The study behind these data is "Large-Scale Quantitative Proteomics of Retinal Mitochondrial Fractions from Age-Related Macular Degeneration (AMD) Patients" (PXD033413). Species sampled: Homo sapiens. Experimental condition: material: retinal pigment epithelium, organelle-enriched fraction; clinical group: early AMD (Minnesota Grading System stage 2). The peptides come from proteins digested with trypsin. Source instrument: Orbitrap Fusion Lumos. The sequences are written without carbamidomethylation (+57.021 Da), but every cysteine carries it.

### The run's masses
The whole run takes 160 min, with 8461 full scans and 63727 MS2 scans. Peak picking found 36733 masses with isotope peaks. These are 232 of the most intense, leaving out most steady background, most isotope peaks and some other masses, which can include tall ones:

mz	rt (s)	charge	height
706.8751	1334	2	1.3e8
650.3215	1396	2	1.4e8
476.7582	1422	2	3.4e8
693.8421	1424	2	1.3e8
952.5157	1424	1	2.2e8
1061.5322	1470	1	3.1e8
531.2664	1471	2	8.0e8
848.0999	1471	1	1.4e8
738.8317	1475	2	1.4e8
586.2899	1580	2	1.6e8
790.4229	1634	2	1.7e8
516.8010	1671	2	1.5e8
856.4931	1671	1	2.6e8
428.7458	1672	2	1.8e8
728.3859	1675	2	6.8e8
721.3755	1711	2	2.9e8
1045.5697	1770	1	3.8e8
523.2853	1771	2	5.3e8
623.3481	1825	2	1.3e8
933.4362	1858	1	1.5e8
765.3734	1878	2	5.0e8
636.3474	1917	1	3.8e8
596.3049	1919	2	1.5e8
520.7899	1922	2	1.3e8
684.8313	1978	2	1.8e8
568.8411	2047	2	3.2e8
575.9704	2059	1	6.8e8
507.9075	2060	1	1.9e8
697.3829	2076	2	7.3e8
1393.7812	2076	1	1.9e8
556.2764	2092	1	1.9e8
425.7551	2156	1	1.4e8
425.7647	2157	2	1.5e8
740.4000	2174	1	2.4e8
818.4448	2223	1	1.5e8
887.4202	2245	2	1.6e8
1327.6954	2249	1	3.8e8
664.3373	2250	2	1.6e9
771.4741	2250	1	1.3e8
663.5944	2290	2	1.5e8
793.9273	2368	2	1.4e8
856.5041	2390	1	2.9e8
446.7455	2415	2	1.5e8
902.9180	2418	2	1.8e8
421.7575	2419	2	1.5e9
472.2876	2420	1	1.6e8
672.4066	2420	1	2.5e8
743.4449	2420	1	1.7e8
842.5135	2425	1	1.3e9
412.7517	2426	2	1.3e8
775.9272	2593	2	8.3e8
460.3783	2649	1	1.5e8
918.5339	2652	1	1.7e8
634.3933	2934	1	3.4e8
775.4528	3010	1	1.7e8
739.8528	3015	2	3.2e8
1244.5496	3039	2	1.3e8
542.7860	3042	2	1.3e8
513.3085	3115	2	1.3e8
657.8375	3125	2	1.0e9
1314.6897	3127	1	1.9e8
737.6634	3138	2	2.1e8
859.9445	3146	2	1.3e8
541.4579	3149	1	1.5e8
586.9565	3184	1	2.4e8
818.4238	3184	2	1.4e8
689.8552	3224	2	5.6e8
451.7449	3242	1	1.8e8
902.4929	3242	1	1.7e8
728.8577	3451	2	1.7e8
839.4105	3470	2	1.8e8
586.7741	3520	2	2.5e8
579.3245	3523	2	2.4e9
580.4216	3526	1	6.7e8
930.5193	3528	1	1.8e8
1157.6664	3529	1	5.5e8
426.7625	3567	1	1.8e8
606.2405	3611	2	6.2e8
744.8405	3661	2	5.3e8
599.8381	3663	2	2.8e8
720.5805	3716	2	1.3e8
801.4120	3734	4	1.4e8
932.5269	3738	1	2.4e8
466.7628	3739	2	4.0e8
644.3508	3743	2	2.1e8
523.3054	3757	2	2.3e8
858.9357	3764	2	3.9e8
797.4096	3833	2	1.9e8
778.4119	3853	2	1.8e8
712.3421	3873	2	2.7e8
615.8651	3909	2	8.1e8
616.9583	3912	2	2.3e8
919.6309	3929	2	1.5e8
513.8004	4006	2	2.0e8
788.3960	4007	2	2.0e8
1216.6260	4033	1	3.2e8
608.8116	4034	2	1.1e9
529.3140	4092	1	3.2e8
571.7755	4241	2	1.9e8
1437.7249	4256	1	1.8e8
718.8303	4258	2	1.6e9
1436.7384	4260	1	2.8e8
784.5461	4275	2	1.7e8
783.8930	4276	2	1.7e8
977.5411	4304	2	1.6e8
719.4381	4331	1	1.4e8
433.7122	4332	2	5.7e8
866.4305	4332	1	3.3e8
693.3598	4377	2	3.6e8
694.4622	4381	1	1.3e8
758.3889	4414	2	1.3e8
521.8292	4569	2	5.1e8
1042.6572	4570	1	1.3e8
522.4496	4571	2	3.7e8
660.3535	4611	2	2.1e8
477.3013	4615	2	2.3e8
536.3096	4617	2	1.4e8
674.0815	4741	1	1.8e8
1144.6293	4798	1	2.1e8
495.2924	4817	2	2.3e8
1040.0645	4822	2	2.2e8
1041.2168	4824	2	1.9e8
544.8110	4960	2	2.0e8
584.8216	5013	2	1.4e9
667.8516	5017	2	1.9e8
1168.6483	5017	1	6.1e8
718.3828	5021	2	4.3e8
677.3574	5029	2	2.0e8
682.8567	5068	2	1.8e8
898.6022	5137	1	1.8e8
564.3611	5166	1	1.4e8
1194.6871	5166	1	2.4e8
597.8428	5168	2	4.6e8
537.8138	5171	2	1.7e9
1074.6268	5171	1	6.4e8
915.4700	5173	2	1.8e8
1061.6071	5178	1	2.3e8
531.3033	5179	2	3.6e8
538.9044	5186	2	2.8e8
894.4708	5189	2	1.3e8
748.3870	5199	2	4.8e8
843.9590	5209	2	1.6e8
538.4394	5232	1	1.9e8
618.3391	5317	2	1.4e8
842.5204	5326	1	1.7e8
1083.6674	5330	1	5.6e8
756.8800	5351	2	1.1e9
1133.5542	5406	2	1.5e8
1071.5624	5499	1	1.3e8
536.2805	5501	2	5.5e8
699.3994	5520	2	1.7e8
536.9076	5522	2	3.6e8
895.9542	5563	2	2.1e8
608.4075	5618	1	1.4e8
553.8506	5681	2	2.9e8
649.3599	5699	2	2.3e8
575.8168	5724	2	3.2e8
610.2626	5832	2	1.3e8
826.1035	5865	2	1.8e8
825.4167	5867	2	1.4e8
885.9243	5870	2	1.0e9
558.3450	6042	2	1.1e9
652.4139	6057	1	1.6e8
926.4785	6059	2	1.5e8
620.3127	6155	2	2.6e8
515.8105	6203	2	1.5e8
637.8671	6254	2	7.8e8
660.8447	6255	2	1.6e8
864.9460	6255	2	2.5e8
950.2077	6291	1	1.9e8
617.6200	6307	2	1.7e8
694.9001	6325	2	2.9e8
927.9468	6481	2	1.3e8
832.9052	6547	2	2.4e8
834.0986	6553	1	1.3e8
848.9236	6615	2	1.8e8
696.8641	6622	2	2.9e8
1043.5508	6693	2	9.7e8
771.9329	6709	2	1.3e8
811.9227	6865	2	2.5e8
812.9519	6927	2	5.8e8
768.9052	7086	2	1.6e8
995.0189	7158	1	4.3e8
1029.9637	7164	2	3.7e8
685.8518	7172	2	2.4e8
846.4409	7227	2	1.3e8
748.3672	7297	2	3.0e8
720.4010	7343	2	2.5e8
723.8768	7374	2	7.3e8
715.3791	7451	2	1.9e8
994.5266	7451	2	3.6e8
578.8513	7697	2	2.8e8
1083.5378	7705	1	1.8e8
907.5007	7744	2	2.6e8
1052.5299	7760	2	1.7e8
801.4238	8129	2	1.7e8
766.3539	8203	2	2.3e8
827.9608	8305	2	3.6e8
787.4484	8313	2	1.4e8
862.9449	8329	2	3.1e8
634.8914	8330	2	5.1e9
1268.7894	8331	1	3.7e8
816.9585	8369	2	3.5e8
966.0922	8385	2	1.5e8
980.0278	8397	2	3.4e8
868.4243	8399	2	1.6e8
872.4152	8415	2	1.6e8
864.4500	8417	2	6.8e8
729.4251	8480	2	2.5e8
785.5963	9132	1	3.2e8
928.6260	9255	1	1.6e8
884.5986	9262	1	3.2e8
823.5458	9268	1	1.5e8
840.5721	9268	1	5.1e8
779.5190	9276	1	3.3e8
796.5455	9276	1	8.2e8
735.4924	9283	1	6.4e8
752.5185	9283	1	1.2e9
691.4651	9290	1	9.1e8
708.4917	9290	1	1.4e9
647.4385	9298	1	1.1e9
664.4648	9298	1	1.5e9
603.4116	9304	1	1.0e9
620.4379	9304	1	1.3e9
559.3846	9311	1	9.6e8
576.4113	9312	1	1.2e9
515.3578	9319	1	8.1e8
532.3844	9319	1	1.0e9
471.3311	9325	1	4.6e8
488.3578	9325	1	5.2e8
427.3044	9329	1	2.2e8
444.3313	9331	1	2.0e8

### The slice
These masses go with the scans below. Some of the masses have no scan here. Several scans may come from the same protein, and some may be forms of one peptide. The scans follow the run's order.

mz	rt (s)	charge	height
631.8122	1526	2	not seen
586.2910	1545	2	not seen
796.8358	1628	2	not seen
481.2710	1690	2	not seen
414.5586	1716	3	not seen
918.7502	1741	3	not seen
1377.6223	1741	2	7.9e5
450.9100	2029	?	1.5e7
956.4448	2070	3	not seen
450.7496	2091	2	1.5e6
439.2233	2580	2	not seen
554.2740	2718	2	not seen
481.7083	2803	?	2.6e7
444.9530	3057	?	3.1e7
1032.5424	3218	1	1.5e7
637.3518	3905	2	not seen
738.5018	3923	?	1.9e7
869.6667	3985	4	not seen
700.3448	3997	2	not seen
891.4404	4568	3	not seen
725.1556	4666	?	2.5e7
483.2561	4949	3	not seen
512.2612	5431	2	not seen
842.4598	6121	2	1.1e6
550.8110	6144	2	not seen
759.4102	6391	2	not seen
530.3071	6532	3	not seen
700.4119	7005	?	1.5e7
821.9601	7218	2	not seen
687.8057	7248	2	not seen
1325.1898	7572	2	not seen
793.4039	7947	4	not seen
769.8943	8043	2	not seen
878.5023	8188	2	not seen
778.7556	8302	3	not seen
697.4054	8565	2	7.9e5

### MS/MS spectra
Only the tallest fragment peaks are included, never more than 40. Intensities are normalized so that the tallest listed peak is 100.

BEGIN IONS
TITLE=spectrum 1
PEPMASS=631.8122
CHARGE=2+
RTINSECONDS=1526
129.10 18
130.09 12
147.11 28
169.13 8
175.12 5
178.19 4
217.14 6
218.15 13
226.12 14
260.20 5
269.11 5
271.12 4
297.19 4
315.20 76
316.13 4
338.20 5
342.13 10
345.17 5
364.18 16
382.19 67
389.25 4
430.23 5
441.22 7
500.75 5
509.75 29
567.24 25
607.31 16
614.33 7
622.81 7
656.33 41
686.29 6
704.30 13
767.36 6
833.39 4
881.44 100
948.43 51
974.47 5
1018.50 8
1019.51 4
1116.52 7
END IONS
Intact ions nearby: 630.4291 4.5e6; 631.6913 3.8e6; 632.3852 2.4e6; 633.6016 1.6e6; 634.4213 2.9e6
Possible identities:
1) LMHPQPEDPAK	firm, 99%
Ions assigned: 129.10 is y(1)-H2O+; 130.09 is y(1)-NH3+; 147.11 is y(1)+; 217.14 is a(2)+; 218.15 is y(2)+; 226.12 is internal-PQ; 269.11 is internal-MH; 297.19 is y(3)-H2O+; 315.20 is y(3)+; 342.13 is internal-PED; 364.18 is b(3)-H2O+; 382.19 is b(3)+; 430.23 is y(4)+; 441.22 is y(8)++; 500.75 is y(9)-H2O++; 509.75 is y(9)++; 567.24 is internal-PQPED; 607.31 is b(5)+; 622.81 is precursor-H2O++; 656.33 is y(6)+; 767.36 is y(7)-NH3+; 833.39 is b(7)+; 881.44 is y(8)+; 948.43 is b(8)+; 1018.50 is y(9)+; 1116.52 is b(10)+

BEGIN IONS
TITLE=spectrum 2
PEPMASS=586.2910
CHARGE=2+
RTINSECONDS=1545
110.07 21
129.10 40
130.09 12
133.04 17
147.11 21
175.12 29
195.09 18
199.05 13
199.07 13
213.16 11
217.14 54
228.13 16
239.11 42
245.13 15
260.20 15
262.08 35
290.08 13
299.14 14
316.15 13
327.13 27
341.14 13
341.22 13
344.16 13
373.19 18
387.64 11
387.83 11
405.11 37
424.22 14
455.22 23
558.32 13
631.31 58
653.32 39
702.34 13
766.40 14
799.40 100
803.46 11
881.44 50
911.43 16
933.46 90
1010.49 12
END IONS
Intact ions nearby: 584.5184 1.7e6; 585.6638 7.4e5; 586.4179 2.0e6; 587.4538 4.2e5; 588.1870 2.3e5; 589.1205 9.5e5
Possible identities:
1) MLQPAPQDSGK	firm, 99%
Ions assigned: 129.10 is y(1)-H2O+; 130.09 is y(1)-NH3+; 147.11 is y(1)+; 217.14 is a(2)+; 245.13 is b(2)+; 316.15 is y(6)++; 341.14 is internal-PQD; 373.19 is b(3)+; 455.22 is y(9)-H2O++; 631.31 is y(6)+; 702.34 is y(7)+; 766.40 is b(7)+; 799.40 is y(8)+; 881.44 is b(8)+

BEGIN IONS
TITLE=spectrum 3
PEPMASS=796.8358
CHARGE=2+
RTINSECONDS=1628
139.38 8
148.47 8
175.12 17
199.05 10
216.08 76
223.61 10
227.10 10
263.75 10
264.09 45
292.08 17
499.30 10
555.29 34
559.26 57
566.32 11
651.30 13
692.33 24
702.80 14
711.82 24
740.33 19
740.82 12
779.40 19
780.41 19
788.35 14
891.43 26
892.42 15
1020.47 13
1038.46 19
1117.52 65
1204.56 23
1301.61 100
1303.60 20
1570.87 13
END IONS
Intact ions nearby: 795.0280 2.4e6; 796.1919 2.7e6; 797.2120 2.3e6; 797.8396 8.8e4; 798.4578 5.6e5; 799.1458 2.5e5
Possible identities:
1) CMPSPEAQSEETAR	firm, 99%
Ions assigned: 175.12 is y(1)+; 264.09 is a(2)+; 292.08 is b(2)+; 559.26 is y(10)++; 651.30 is y(12)++; 692.33 is y(6)+; 891.43 is y(8)+; 1020.47 is y(9)+; 1117.52 is y(10)+; 1204.56 is y(11)+; 1301.61 is y(12)+

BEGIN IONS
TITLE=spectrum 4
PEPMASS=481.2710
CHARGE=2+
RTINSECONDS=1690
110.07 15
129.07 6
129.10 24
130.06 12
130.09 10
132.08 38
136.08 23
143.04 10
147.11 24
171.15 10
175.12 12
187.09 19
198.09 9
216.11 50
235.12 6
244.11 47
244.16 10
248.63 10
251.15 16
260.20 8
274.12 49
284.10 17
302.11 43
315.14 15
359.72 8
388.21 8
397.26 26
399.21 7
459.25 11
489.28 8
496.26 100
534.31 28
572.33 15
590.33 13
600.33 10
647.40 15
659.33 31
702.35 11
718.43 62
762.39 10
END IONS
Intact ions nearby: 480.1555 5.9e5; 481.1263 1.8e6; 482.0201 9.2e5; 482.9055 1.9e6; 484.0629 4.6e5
Possible identities:
1) GWALHHLK	firm, 99%
Ions assigned: 110.07 is imm H; 129.10 is y(1)-H2O+; 130.09 is y(1)-NH3+; 147.11 is y(1)+; 216.11 is a(2)+; 244.11 is b(2)+; 260.20 is y(2)+; 315.14 is b(3)+; 359.72 is y(6)++; 388.21 is internal-LHH; 397.26 is y(3)+; 399.21 is b(7)-H2O++; 459.25 is internal-ALHH; 534.31 is y(4)+; 647.40 is y(5)+; 718.43 is y(6)+

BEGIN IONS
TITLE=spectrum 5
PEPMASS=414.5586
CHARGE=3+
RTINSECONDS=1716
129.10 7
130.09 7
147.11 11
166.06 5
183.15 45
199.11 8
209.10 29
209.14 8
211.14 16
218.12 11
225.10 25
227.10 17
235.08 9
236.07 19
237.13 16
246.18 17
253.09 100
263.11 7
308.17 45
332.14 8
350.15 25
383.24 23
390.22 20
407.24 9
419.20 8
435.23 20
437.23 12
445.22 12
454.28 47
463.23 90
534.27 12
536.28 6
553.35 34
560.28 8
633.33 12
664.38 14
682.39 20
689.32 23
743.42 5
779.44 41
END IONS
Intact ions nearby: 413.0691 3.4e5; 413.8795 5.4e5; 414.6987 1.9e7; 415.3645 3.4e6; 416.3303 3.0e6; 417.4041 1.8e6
Possible identities:
1) DHPLPEVAHVK	firm, 99%
Ions assigned: 129.10 is y(1)-H2O+; 130.09 is y(1)-NH3+; 147.11 is y(1)+; 183.15 is internal-PL-CO; 199.11 is internal-PE-CO; 209.10 is internal-AH; 209.14 is internal-HV-CO; 211.14 is internal-PL; 225.10 is a(2)+; 227.10 is internal-PE; 235.08 is b(2)-H2O+; 237.13 is internal-HV; 246.18 is y(2)+; 253.09 is b(2)+; 308.17 is internal-VAH; 332.14 is b(3)-H2O+; 350.15 is b(3)+; 383.24 is y(3)+; 390.22 is y(7)++; 407.24 is internal-VAHV; 435.23 is a(4)+; 445.22 is b(4)-H2O+; 454.28 is y(4)+; 463.23 is b(4)+; 534.27 is internal-PEVAH; 553.35 is y(5)+; 560.28 is b(5)+; 633.33 is internal-PEVAHV; 664.38 is y(6)-H2O+; 682.39 is y(6)+; 689.32 is b(6)+; 779.44 is y(7)+

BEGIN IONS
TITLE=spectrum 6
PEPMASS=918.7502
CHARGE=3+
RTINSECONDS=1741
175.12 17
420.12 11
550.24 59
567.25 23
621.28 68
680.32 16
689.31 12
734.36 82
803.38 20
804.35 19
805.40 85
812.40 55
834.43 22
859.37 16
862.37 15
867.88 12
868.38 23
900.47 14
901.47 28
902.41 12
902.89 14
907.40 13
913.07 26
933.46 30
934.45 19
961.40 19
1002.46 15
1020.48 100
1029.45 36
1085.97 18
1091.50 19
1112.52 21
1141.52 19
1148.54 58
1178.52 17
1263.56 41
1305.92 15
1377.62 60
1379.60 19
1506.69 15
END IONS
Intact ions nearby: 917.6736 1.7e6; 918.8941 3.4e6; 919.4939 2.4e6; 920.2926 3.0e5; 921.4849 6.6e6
Possible identities:
1) IGNNGQIHYDHQNDGASQALASCQR	firm, 99%
Ions assigned: 175.12 is y(1)+; 550.24 is y(4)+; 567.25 is b(6)-NH3+; 621.28 is y(5)+; 680.32 is b(12)-H2O++; 689.31 is b(12)++; 734.36 is y(6)+; 805.40 is y(7)+; 834.43 is b(8)+; 859.37 is b(16)-NH3++; 867.88 is b(16)++; 868.38 is b(16)++ isotope; 902.41 is b(17)-H2O++; 902.89 is b(17)-NH3++; 913.07 is precursor-NH3+++; 933.46 is y(8)+; 1002.46 is y(9)-H2O+; 1020.48 is y(9)+; 1029.45 is y(18)++; 1085.97 is y(19)++; 1112.52 is b(10)+; 1141.52 is y(20)-NH3++; 1148.54 is y(11)+; 1178.52 is y(21)++; 1263.56 is y(12)+; 1377.62 is b(12)+

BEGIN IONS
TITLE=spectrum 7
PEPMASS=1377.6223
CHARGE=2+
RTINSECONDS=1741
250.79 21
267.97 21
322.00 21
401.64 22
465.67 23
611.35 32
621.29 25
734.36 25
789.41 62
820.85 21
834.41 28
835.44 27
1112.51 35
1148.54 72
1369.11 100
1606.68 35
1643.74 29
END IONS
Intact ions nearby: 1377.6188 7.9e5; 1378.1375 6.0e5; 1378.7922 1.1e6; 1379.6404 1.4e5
The same neutral mass as scan 6, in a different charge state and at about the same time. The peaks in common include scan 6's b(8)+, b(10)+, y(5)+, y(6)+ and y(11)+.
Possible identities:
1) IGNNGQIHYDHQNDGASQALASCQR	tentative, 60%
Ions assigned: 621.29 is y(5)+; 734.36 is y(6)+; 834.41 is b(8)+; 1112.51 is b(10)+; 1148.54 is y(11)+; 1369.11 is precursor-NH3++; 1606.68 is b(14)+

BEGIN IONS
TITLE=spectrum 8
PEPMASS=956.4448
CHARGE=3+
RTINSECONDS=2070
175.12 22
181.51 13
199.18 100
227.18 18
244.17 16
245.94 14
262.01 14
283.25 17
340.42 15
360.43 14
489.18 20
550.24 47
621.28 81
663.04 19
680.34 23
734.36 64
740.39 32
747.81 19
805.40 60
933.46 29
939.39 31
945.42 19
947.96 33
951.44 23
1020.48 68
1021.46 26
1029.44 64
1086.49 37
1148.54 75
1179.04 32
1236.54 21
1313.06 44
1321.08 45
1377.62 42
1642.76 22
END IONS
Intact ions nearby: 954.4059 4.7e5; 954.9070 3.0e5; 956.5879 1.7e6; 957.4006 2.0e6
Compared with scan 6, the neutral mass is about 113.08 Da heavier. Recurring here: scan 6's y(4)+, y(5)+, y(6)+, y(7)+, y(8)+, y(9)+, y(11)+ and y(18)++.
Possible identities:
1) IIGNNGQIHYDHQNDGASQALASCQR	good, 90%
Ions assigned: 175.12 is y(1)+; 199.18 is a(2)+; 227.18 is b(2)+; 550.24 is y(4)+; 621.28 is y(5)+; 680.34 is b(7)-NH3+; 734.36 is y(6)+; 805.40 is y(7)+; 933.46 is y(8)+; 1020.48 is y(9)+; 1029.44 is y(18)++; 1148.54 is y(11)+; 1321.08 is y(24)++; 1377.62 is y(13)+

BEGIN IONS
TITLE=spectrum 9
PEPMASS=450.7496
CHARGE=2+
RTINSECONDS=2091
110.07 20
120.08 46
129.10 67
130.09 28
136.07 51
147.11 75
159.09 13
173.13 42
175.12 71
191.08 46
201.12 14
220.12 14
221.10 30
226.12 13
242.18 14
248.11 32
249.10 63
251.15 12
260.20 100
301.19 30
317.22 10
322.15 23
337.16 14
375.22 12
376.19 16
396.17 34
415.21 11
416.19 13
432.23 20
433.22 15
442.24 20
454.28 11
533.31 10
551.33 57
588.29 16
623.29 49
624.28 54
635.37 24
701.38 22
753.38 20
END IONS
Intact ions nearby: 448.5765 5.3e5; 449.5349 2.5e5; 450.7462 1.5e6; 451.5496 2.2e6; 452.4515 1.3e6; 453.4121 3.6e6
Possible identities:
1) QHFIDIK	firm, 98%
Ions assigned: 110.07 is imm H; 120.08 is imm F; 129.10 is y(1)-H2O+; 130.09 is y(1)-NH3+; 147.11 is y(1)+; 242.18 is y(2)-H2O+; 248.11 is b(2)-H2O+; 249.10 is b(2)-NH3+; 260.20 is y(2)+; 375.22 is y(3)+; 376.19 is internal-FID; 396.17 is b(3)-NH3+; 442.24 is precursor-NH3++; 623.29 is b(5)-H2O+; 624.28 is b(5)-NH3+; 635.37 is y(5)+

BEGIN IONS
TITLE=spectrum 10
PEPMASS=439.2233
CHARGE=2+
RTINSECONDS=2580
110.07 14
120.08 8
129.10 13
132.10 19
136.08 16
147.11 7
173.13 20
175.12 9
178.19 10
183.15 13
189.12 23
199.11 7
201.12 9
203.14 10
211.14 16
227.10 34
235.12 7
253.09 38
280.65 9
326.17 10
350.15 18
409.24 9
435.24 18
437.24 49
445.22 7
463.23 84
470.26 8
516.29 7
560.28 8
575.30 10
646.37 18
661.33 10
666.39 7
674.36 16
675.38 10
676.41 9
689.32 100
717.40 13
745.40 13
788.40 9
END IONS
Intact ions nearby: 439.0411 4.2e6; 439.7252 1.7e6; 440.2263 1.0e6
Compared with scan 5, the neutral mass is about 364.22 Da lighter. The peaks in common include that scan's b(2)+, b(3)+, b(4)+, b(5)+ and b(6)+. Shifted by that mass: scan 5's y(5)+ to 189.12 (y(2)+ here).
Possible identities:
1) DHPLPEVA	firm, 99%
Ions assigned: 110.07 is imm H; 183.15 is internal-PL-CO; 189.12 is y(2)+; 199.11 is internal-PE-CO; 211.14 is internal-PL; 227.10 is internal-PE; 235.12 is internal-HP; 253.09 is b(2)+; 280.65 is b(5)++; 326.17 is internal-PEV; 350.15 is b(3)+; 435.24 is a(4)+; 437.24 is internal-PLPE; 445.22 is b(4)-H2O+; 463.23 is b(4)+; 560.28 is b(5)+; 661.33 is a(6)+; 689.32 is b(6)+; 788.40 is b(7)+

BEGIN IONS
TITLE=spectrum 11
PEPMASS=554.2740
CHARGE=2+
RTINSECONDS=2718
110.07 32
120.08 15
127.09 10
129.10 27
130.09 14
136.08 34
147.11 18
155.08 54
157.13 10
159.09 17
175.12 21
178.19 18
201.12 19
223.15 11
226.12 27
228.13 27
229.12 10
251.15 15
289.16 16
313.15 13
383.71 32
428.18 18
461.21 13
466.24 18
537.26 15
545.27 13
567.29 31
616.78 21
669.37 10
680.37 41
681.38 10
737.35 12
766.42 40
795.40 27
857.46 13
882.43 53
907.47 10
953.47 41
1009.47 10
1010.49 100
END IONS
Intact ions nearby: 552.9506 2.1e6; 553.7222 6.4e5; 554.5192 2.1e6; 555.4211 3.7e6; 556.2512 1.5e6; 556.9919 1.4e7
Possible identities:
1) PGASDLTGSFR	firm, 99%
Ions assigned: 120.08 is imm F; 127.09 is a(2)+; 155.08 is b(2)+; 175.12 is y(1)+; 201.12 is internal-DL-CO; 226.12 is b(3)+; 229.12 is internal-DL; 313.15 is b(4)+; 428.18 is b(5)+; 466.24 is y(4)+; 545.27 is precursor-H2O++; 567.29 is y(5)+; 680.37 is y(6)+; 795.40 is y(7)+; 882.43 is y(8)+; 953.47 is y(9)+; 1010.49 is y(10)+

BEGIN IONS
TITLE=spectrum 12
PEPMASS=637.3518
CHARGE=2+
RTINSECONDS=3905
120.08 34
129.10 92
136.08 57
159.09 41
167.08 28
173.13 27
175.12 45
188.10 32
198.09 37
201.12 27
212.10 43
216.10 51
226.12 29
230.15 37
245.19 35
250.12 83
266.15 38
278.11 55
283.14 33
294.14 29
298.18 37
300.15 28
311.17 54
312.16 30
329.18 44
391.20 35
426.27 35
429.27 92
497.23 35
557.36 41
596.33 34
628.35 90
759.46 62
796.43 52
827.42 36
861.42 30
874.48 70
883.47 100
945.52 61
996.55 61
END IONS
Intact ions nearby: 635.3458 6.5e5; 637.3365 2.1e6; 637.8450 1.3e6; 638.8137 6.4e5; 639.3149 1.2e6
Possible identities:
1) QSLADTTKPSLI	firm, 99%
Ions assigned: 173.13 is internal-SL-CO; 188.10 is a(2)+; 198.09 is b(2)-H2O+; 201.12 is internal-SL; 216.10 is b(2)+; 230.15 is internal-TK; 245.19 is y(2)+; 298.18 is internal-PSL; 300.15 is internal-LAD; 311.17 is b(3)-H2O+; 312.16 is b(3)-NH3+; 329.18 is b(3)+; 426.27 is internal-KPSL; 429.27 is y(4)+; 497.23 is b(5)-H2O+; 557.36 is y(5)+; 628.35 is precursor-H2O++; 759.46 is y(7)+; 827.42 is b(8)-H2O+; 874.48 is y(8)+; 945.52 is y(9)+

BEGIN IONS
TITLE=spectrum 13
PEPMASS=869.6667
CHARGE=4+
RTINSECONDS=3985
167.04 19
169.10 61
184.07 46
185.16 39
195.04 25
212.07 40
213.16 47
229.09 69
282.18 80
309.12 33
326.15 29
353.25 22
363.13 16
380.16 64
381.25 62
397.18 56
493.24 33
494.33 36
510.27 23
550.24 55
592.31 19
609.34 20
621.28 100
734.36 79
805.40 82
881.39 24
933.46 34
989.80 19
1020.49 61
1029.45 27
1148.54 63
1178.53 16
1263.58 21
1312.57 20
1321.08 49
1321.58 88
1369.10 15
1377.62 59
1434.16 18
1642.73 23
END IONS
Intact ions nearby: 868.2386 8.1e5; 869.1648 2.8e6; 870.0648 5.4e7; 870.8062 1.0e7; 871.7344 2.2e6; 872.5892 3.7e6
Against scan 8, the neutral mass is about 608.33 Da heavier. The peaks in common include scan 8's y(6)+, y(7)+, y(8)+, y(9)+, y(11)+, y(13)+, y(18)++ and y(24)++.
Possible identities:
1) NNPAIVIIGNNGQIHYDHQNDGASQALASCQR	firm, 99%
Ions assigned: 169.10 is internal-PA; 185.16 is internal-IV-CO; 212.07 is b(2)-NH3+; 213.16 is internal-IV; 229.09 is b(2)+; 282.18 is internal-PAI; 309.12 is b(3)-NH3+; 326.15 is b(3)+; 380.16 is b(4)-NH3+; 381.25 is internal-PAIV; 397.18 is b(4)+; 493.24 is b(5)-NH3+; 494.33 is internal-PAIVI; 510.27 is b(5)+; 550.24 is y(4)+; 592.31 is b(6)-NH3+; 609.34 is b(6)+; 621.28 is y(5)+; 734.36 is y(6)+; 805.40 is y(7)+; 933.46 is y(8)+; 1020.49 is y(9)+; 1029.45 is y(18)++; 1148.54 is y(11)+; 1178.53 is y(21)++; 1263.58 is y(12)+; 1312.57 is y(24)-NH3++; 1321.08 is y(24)++; 1321.58 is y(24)++ isotope; 1369.10 is y(25)-NH3++; 1377.62 is y(13)+; 1434.16 is y(26)++; 1642.73 is y(15)+

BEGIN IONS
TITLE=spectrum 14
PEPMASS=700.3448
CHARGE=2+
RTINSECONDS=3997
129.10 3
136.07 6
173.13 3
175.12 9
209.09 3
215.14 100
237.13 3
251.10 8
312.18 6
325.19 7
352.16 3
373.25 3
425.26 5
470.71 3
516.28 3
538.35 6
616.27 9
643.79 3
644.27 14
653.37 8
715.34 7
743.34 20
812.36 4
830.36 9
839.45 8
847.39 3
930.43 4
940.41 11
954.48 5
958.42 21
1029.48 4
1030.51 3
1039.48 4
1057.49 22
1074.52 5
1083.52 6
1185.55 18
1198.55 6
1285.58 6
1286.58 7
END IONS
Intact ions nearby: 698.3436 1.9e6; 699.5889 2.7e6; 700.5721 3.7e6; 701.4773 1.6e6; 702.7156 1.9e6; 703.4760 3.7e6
Possible identities:
1) DYIDHVSQVQPV	firm, 99%
Ions assigned: 136.07 is imm Y; 215.14 is y(2)+; 251.10 is a(2)+; 325.19 is y(3)-H2O+; 352.16 is internal-DHV; 470.71 is b(8)-H2O++; 616.27 is a(5)+; 644.27 is b(5)+; 715.34 is a(6)+; 743.34 is b(6)+; 812.36 is b(7)-H2O+; 830.36 is b(7)+; 930.43 is a(8)+; 940.41 is b(8)-H2O+; 958.42 is b(8)+; 1039.48 is b(9)-H2O+; 1057.49 is b(9)+; 1185.55 is b(10)+

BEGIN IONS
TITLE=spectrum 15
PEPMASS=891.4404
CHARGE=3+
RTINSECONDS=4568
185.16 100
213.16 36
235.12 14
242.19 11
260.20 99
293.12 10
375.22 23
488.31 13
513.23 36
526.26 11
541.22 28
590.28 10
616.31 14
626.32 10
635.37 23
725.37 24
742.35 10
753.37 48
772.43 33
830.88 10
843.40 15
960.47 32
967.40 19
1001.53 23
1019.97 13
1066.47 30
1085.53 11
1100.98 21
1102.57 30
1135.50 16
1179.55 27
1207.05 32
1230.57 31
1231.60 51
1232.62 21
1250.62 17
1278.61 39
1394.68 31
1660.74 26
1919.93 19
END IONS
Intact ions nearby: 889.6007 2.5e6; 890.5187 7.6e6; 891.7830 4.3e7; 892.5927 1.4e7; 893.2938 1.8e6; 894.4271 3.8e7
Against scan 9, this peptide measures about 1771.81 Da heavier. The peaks in common include scan 9's y(2)+, y(3)+ and y(5)+.
Possible identities:
1) LVSGMQHPGSAGGVYETTQHFIDIK	firm, 99%
Ions assigned: 185.16 is a(2)+; 213.16 is b(2)+; 235.12 is internal-HP; 242.19 is y(2)-H2O+; 260.20 is y(2)+; 375.22 is y(3)+; 488.31 is y(4)+; 590.28 is b(13)++; 616.31 is b(6)+; 635.37 is y(5)+; 725.37 is a(7)+; 753.37 is b(7)+; 772.43 is y(6)+; 960.47 is y(18)++; 1001.53 is y(8)+; 1102.57 is y(9)+; 1179.55 is b(13)+; 1207.05 is b(23)++; 1230.57 is y(23)++; 1231.60 is y(10)+; 1250.62 is a(14)+; 1278.61 is b(14)+; 1394.68 is y(11)+; 1919.93 is y(18)+

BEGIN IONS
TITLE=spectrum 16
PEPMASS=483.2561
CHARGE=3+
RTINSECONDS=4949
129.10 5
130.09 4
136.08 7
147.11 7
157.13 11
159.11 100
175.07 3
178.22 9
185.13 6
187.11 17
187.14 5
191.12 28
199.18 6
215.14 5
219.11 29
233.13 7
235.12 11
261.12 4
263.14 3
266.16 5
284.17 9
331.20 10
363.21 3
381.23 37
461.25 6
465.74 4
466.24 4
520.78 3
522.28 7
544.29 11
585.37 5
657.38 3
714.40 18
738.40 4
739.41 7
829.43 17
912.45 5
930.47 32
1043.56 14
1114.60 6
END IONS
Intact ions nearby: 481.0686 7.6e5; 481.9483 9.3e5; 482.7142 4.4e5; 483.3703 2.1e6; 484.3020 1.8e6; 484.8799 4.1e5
Possible identities: not identified

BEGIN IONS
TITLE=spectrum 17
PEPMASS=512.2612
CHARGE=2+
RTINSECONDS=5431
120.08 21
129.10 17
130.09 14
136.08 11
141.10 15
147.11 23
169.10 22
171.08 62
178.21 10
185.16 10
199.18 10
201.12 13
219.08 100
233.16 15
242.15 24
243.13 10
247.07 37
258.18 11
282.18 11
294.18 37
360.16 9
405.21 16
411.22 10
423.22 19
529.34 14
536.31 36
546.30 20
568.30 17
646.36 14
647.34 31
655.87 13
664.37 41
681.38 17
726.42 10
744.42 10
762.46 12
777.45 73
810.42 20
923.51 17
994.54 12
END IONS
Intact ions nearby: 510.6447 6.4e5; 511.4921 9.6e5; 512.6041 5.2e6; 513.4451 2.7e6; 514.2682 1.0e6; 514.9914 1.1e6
Possible identities:
1) DMLQIEFK	firm, 99%
Ions assigned: 120.08 is imm F; 129.10 is y(1)-H2O+; 130.09 is y(1)-NH3+; 147.11 is y(1)+; 219.08 is a(2)+; 242.15 is internal-LQ; 243.13 is internal-IE; 247.07 is b(2)+; 294.18 is y(2)+; 360.16 is b(3)+; 405.21 is y(3)-H2O+; 423.22 is y(3)+; 536.31 is y(4)+; 646.36 is y(5)-H2O+; 647.34 is y(5)-NH3+; 664.37 is y(5)+; 777.45 is y(6)+

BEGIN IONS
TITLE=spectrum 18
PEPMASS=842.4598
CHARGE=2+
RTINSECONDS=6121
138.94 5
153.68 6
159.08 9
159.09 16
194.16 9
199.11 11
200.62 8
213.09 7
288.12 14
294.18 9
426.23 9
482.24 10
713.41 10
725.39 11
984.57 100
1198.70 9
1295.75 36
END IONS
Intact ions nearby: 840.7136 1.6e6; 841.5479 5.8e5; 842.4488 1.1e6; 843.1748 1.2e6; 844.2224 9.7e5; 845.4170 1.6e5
Possible identities:
1) SAETPTIPLGSAVEAIK	good, 90%
Ions assigned: 159.08 is b(2)+; 199.11 is internal-TP; 288.12 is b(3)+; 426.23 is internal-PLGSA; 984.57 is y(10)+; 1198.70 is y(12)+; 1295.75 is y(13)+

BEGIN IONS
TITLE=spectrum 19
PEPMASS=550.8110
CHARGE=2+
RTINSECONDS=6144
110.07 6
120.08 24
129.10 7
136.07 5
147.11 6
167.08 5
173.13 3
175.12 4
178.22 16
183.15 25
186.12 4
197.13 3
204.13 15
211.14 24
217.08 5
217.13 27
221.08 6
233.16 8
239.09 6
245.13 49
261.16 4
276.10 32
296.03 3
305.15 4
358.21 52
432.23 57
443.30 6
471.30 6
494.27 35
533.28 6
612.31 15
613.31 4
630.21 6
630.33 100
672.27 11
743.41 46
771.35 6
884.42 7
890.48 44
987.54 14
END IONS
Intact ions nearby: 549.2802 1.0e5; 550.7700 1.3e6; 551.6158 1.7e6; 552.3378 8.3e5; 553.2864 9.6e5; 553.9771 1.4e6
Possible identities:
1) LPFLPTPMGK	firm, 99%
Ions assigned: 120.08 is imm F; 129.10 is y(1)-H2O+; 147.11 is y(1)+; 183.15 is a(2)+; 186.12 is y(2)-H2O+; 204.13 is y(2)+; 211.14 is b(2)+; 217.13 is internal-PF-CO; 233.16 is internal-FL-CO; 245.13 is internal-PF; 261.16 is internal-FL; 358.21 is b(3)+; 432.23 is y(4)+; 443.30 is a(4)+; 471.30 is b(4)+; 494.27 is y(9)++; 533.28 is y(5)+; 612.31 is y(6)-H2O+; 613.31 is y(6)-NH3+; 630.33 is y(6)+; 743.41 is y(7)+; 890.48 is y(8)+; 987.54 is y(9)+

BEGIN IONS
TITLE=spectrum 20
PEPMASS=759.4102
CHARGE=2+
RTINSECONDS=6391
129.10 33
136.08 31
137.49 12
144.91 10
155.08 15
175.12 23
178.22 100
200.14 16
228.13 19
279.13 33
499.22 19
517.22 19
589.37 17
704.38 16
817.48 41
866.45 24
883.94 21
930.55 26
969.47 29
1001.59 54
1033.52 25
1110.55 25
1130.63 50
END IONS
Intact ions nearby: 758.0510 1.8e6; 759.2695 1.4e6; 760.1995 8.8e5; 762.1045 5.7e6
Possible identities:
1) KDWSALSSLARQR	good, 90%
Ions assigned: 175.12 is y(1)+; 499.22 is b(4)-H2O+; 817.48 is y(7)+; 930.55 is y(8)+; 1001.59 is y(9)+

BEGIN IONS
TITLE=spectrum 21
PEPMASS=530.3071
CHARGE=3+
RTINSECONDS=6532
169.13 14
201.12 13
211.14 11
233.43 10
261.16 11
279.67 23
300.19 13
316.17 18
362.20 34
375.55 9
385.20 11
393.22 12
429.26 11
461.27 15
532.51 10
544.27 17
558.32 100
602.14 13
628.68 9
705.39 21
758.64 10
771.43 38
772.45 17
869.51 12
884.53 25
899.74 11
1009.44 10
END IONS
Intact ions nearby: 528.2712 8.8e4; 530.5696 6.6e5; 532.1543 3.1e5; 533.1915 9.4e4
Possible identities:
1) VKPFAIDIFPVTNK	good, 90%
Ions assigned: 201.12 is internal-VT; 211.14 is b(2)-NH3+; 261.16 is y(2)+; 279.67 is y(5)++; 316.17 is internal-PFA; 362.20 is y(3)+; 461.27 is y(4)+; 558.32 is y(5)+; 705.39 is y(6)+; 771.43 is b(7)+; 884.53 is b(8)+

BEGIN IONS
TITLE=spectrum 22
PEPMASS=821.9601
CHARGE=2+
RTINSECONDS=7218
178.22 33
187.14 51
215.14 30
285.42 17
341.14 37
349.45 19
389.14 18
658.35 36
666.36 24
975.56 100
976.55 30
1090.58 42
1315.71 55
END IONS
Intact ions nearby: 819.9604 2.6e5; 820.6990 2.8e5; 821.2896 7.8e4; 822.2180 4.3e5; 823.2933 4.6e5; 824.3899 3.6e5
Possible identities:
1) TIIPQDPVLFSGSLR	good, 90%
Ions assigned: 187.14 is a(2)+; 215.14 is b(2)+; 341.14 is internal-PQD; 658.35 is y(12)++; 666.36 is y(6)+; 975.56 is y(9)+; 1315.71 is y(12)+

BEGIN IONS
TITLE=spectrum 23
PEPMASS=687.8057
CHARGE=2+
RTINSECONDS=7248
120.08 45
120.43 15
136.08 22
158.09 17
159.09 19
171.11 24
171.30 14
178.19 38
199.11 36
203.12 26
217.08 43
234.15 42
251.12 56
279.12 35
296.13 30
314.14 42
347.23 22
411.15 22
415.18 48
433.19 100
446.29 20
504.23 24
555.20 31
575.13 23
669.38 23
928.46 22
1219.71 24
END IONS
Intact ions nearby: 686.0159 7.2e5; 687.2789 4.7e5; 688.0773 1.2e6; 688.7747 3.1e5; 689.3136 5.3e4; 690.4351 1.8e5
Possible identities:
1) FMVQSMFAPTDT	good, 90%
Ions assigned: 120.08 is imm F; 171.11 is internal-PT-CO; 199.11 is internal-PT; 217.08 is y(2)-H2O+; 251.12 is a(2)+; 279.12 is b(2)+; 296.13 is internal-PTD-H2O; 314.14 is internal-PTD; 415.18 is y(4)-H2O+; 433.19 is y(4)+; 504.23 is y(5)+

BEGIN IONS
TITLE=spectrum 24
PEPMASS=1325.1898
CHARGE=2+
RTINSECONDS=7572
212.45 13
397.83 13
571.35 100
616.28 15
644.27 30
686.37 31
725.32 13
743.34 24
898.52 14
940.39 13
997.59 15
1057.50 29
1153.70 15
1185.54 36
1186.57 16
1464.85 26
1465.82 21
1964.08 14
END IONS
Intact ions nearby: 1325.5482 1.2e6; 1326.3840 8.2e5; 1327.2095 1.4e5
Against scan 14, this peptide measures about 1249.69 Da heavier. Recurring here: that scan's b(5)+, b(6)+, b(9)+ and b(10)+. Moved by the same mass: scan 14's y(2)+ to 1464.85 (y(14)+ here).
Possible identities:
1) DYIDHVSQVQPVDGVVLVDPDLVK	good, 90%
Ions assigned: 571.35 is y(5)+; 644.27 is b(5)+; 686.37 is y(6)+; 725.32 is b(6)-H2O+; 743.34 is b(6)+; 898.52 is y(8)+; 997.59 is y(9)+; 1057.50 is b(9)+; 1153.70 is y(11)+; 1185.54 is b(10)+; 1464.85 is y(14)+

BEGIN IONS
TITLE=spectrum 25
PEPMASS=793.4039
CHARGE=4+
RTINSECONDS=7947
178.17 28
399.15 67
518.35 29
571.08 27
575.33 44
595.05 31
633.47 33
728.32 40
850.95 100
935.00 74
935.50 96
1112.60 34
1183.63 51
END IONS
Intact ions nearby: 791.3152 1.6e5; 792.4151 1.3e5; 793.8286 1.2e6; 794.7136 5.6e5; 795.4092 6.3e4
Possible identities:
1) QAIYVPADDLTDPAPATTFAHLDATTVLSR	tentative, 60%
Ions assigned: 399.15 is internal-PADD; 575.33 is b(5)+; 850.95 is y(16)++; 935.00 is y(18)++; 935.50 is y(18)++ isotope; 1112.60 is y(10)+; 1183.63 is y(11)+

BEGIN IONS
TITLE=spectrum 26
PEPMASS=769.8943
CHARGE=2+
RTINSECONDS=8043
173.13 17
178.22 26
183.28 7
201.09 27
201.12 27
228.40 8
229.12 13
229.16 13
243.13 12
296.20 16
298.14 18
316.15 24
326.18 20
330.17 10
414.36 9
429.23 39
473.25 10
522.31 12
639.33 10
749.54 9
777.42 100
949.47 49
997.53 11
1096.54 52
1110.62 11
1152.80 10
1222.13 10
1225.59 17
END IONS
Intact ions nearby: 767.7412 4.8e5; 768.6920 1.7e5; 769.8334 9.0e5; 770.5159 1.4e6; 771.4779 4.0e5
Possible identities:
1) LSLEFGDPASSLFR	good, 90%
Ions assigned: 173.13 is a(2)+; 201.12 is b(2)+; 243.13 is internal-LE; 296.20 is b(3)-H2O+; 330.17 is internal-SLE; 522.31 is y(4)+; 777.42 is y(7)+; 949.47 is y(9)+; 1096.54 is y(10)+; 1225.59 is y(11)+

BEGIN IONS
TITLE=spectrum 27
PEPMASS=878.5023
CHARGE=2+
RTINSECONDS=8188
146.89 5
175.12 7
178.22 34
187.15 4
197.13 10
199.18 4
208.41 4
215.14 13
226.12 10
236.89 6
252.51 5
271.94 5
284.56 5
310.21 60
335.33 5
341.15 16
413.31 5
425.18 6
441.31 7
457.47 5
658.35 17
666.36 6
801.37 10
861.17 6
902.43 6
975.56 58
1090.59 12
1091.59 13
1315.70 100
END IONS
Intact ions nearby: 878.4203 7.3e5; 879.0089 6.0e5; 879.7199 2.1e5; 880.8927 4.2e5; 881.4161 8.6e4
Against scan 22, the neutral mass is about 113.08 Da heavier. The peaks in common include that scan's y(6)+, y(9)+, y(12)+ and y(12)++.
Possible identities:
1) ITIIPQDPVLFSGSLR	good, 90%
Ions assigned: 175.12 is y(1)+; 187.15 is a(2)+; 197.13 is b(2)-H2O+; 215.14 is b(2)+; 226.12 is internal-PQ; 310.21 is b(3)-H2O+; 341.15 is internal-PQD; 413.31 is a(4)+; 441.31 is b(4)+; 658.35 is y(12)++; 666.36 is y(6)+; 975.56 is y(9)+; 1090.59 is y(10)+; 1091.59 is y(10)+ isotope; 1315.70 is y(12)+

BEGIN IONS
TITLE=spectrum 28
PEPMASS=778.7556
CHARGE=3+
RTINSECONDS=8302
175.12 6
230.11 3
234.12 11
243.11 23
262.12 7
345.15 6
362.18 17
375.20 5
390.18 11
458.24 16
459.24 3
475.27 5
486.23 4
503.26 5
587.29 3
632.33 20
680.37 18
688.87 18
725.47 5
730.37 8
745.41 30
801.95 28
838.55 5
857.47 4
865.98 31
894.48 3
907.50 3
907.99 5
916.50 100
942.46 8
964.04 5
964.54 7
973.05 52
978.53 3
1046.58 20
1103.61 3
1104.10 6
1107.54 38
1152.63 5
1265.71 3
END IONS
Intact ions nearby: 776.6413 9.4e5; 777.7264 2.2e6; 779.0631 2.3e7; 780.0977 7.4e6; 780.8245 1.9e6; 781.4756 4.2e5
Possible identities:
1) GANFLTQILLRPGASDLTGSFR	firm, 99%
Ions assigned: 175.12 is y(1)+; 230.11 is internal-TQ; 234.12 is internal-NF-CO; 243.11 is b(3)+; 262.12 is internal-NF; 362.18 is a(4)+; 375.20 is internal-NFL; 390.18 is b(4)+; 475.27 is a(5)+; 486.23 is b(5)-NH3+; 503.26 is b(5)+; 587.29 is b(6)-NH3+; 632.33 is y(12)++; 680.37 is y(6)+; 688.87 is y(13)++; 745.41 is y(14)++; 801.95 is y(15)++; 857.47 is y(16)-NH3++; 865.98 is y(16)++; 907.50 is y(17)-H2O++; 907.99 is y(17)-NH3++; 916.50 is y(17)++; 964.04 is y(18)-H2O++; 964.54 is y(18)-NH3++; 973.05 is y(18)++; 1046.58 is y(19)++; 1103.61 is y(20)++; 1104.10 is y(20)++ isotope; 1107.54 is y(11)+

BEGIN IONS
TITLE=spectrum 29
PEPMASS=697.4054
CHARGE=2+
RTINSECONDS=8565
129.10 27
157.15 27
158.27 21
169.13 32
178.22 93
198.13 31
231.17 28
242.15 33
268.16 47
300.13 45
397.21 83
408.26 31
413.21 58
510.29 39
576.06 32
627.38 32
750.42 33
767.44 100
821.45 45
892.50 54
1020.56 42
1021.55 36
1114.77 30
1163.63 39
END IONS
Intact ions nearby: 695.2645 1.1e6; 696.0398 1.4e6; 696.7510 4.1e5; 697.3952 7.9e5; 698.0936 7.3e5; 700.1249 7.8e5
Possible identities:
1) NGQLIQLPVAEIV	fair, 80%
Ions assigned: 231.17 is y(2)+; 268.16 is internal-PVA; 300.13 is b(3)+; 397.21 is internal-PVAE; 413.21 is b(4)+; 510.29 is internal-PVAEI; 627.38 is y(6)+; 750.42 is b(7)-NH3+; 767.44 is b(7)+; 1163.63 is b(11)+

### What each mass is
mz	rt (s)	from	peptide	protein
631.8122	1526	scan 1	LMHPQPEDPAK	SAG
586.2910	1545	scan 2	MLQPAPQDSGK	SAG
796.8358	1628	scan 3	CMPSPEAQSEETAR	WWOX
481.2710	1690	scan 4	GWALHHLK	CRELD1
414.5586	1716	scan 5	DHPLPEVAHVK	COX4I1
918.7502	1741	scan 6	IGNNGQIHYDHQNDGASQALASCQR	LMAN1
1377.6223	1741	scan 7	IGNNGQIHYDHQNDGASQALASCQR (uncertain)	LMAN1, if the peptide is right
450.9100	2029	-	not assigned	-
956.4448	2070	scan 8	IIGNNGQIHYDHQNDGASQALASCQR	LMAN1
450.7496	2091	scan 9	QHFIDIK	LMAN1
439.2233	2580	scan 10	DHPLPEVA	COX4I1
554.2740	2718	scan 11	PGASDLTGSFR	DPM1
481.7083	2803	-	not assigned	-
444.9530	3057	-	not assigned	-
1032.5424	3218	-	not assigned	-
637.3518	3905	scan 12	QSLADTTKPSLI	HACL1
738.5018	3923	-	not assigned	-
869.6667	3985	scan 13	NNPAIVIIGNNGQIHYDHQNDGASQALASCQR	LMAN1
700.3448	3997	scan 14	DYIDHVSQVQPV	SAG
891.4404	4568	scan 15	LVSGMQHPGSAGGVYETTQHFIDIK	LMAN1
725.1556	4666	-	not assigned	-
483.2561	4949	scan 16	not assigned	-
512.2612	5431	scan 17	DMLQIEFK	PRPH2
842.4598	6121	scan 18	SAETPTIPLGSAVEAIK	IMMT
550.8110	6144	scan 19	LPFLPTPMGK	HACL1
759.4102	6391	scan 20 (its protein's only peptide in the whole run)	KDWSALSSLARQR	LAD1 (rests on one peptide)
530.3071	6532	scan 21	VKPFAIDIFPVTNK	SUMF2
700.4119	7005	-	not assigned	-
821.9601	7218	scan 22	TIIPQDPVLFSGSLR	ABCC1
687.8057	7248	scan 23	FMVQSMFAPTDT	VAPB
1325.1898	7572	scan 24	DYIDHVSQVQPVDGVVLVDPDLVK	SAG
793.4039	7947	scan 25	QAIYVPADDLTDPAPATTFAHLDATTVLSR (uncertain)	ATP5F1B, if the peptide is right
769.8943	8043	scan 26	LSLEFGDPASSLFR	PDE12
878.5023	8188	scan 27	ITIIPQDPVLFSGSLR	ABCC1
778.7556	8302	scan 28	GANFLTQILLRPGASDLTGSFR	DPM1
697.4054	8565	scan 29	NGQLIQLPVAEIV (uncertain)	ATP2B4, if the peptide is right

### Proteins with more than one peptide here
- Scans 1, 2, 14 and 24: 4 peptides of S-arrestin (SAG, P10523). These scans cover residues 34-57, 135-145 and 359-369 of its 405 residues.
- Scans 5 and 10: 2 peptides of Cytochrome c oxidase subunit 4 isoform 1, mitochondrial (COX4I1, P13073). These scans cover residues 43-53 of its 169 residues.
- Scans 6, 8, 9, 13 and 15: 5 peptides of Protein ERGIC-53 (LMAN1, P49257). These scans cover residues 161-192 and 416-440 of its 510 residues. Scan 7 may belong here too.
- Scans 11 and 28: 2 peptides of Dolichol-phosphate mannosyltransferase subunit 1 (DPM1, O60762). These scans cover residues 167-188 of its 260 residues.
- Scans 12 and 19: 2 peptides of 2-hydroxyacyl-CoA lyase 1 (HACL1, Q9UJ83). These scans cover residues 242-251 and 544-555 of its 578 residues.
- Scans 22 and 27: 2 peptides of Multidrug resistance-associated protein 1 (ABCC1, P33527). These scans cover residues 1370-1385 of its 1531 residues.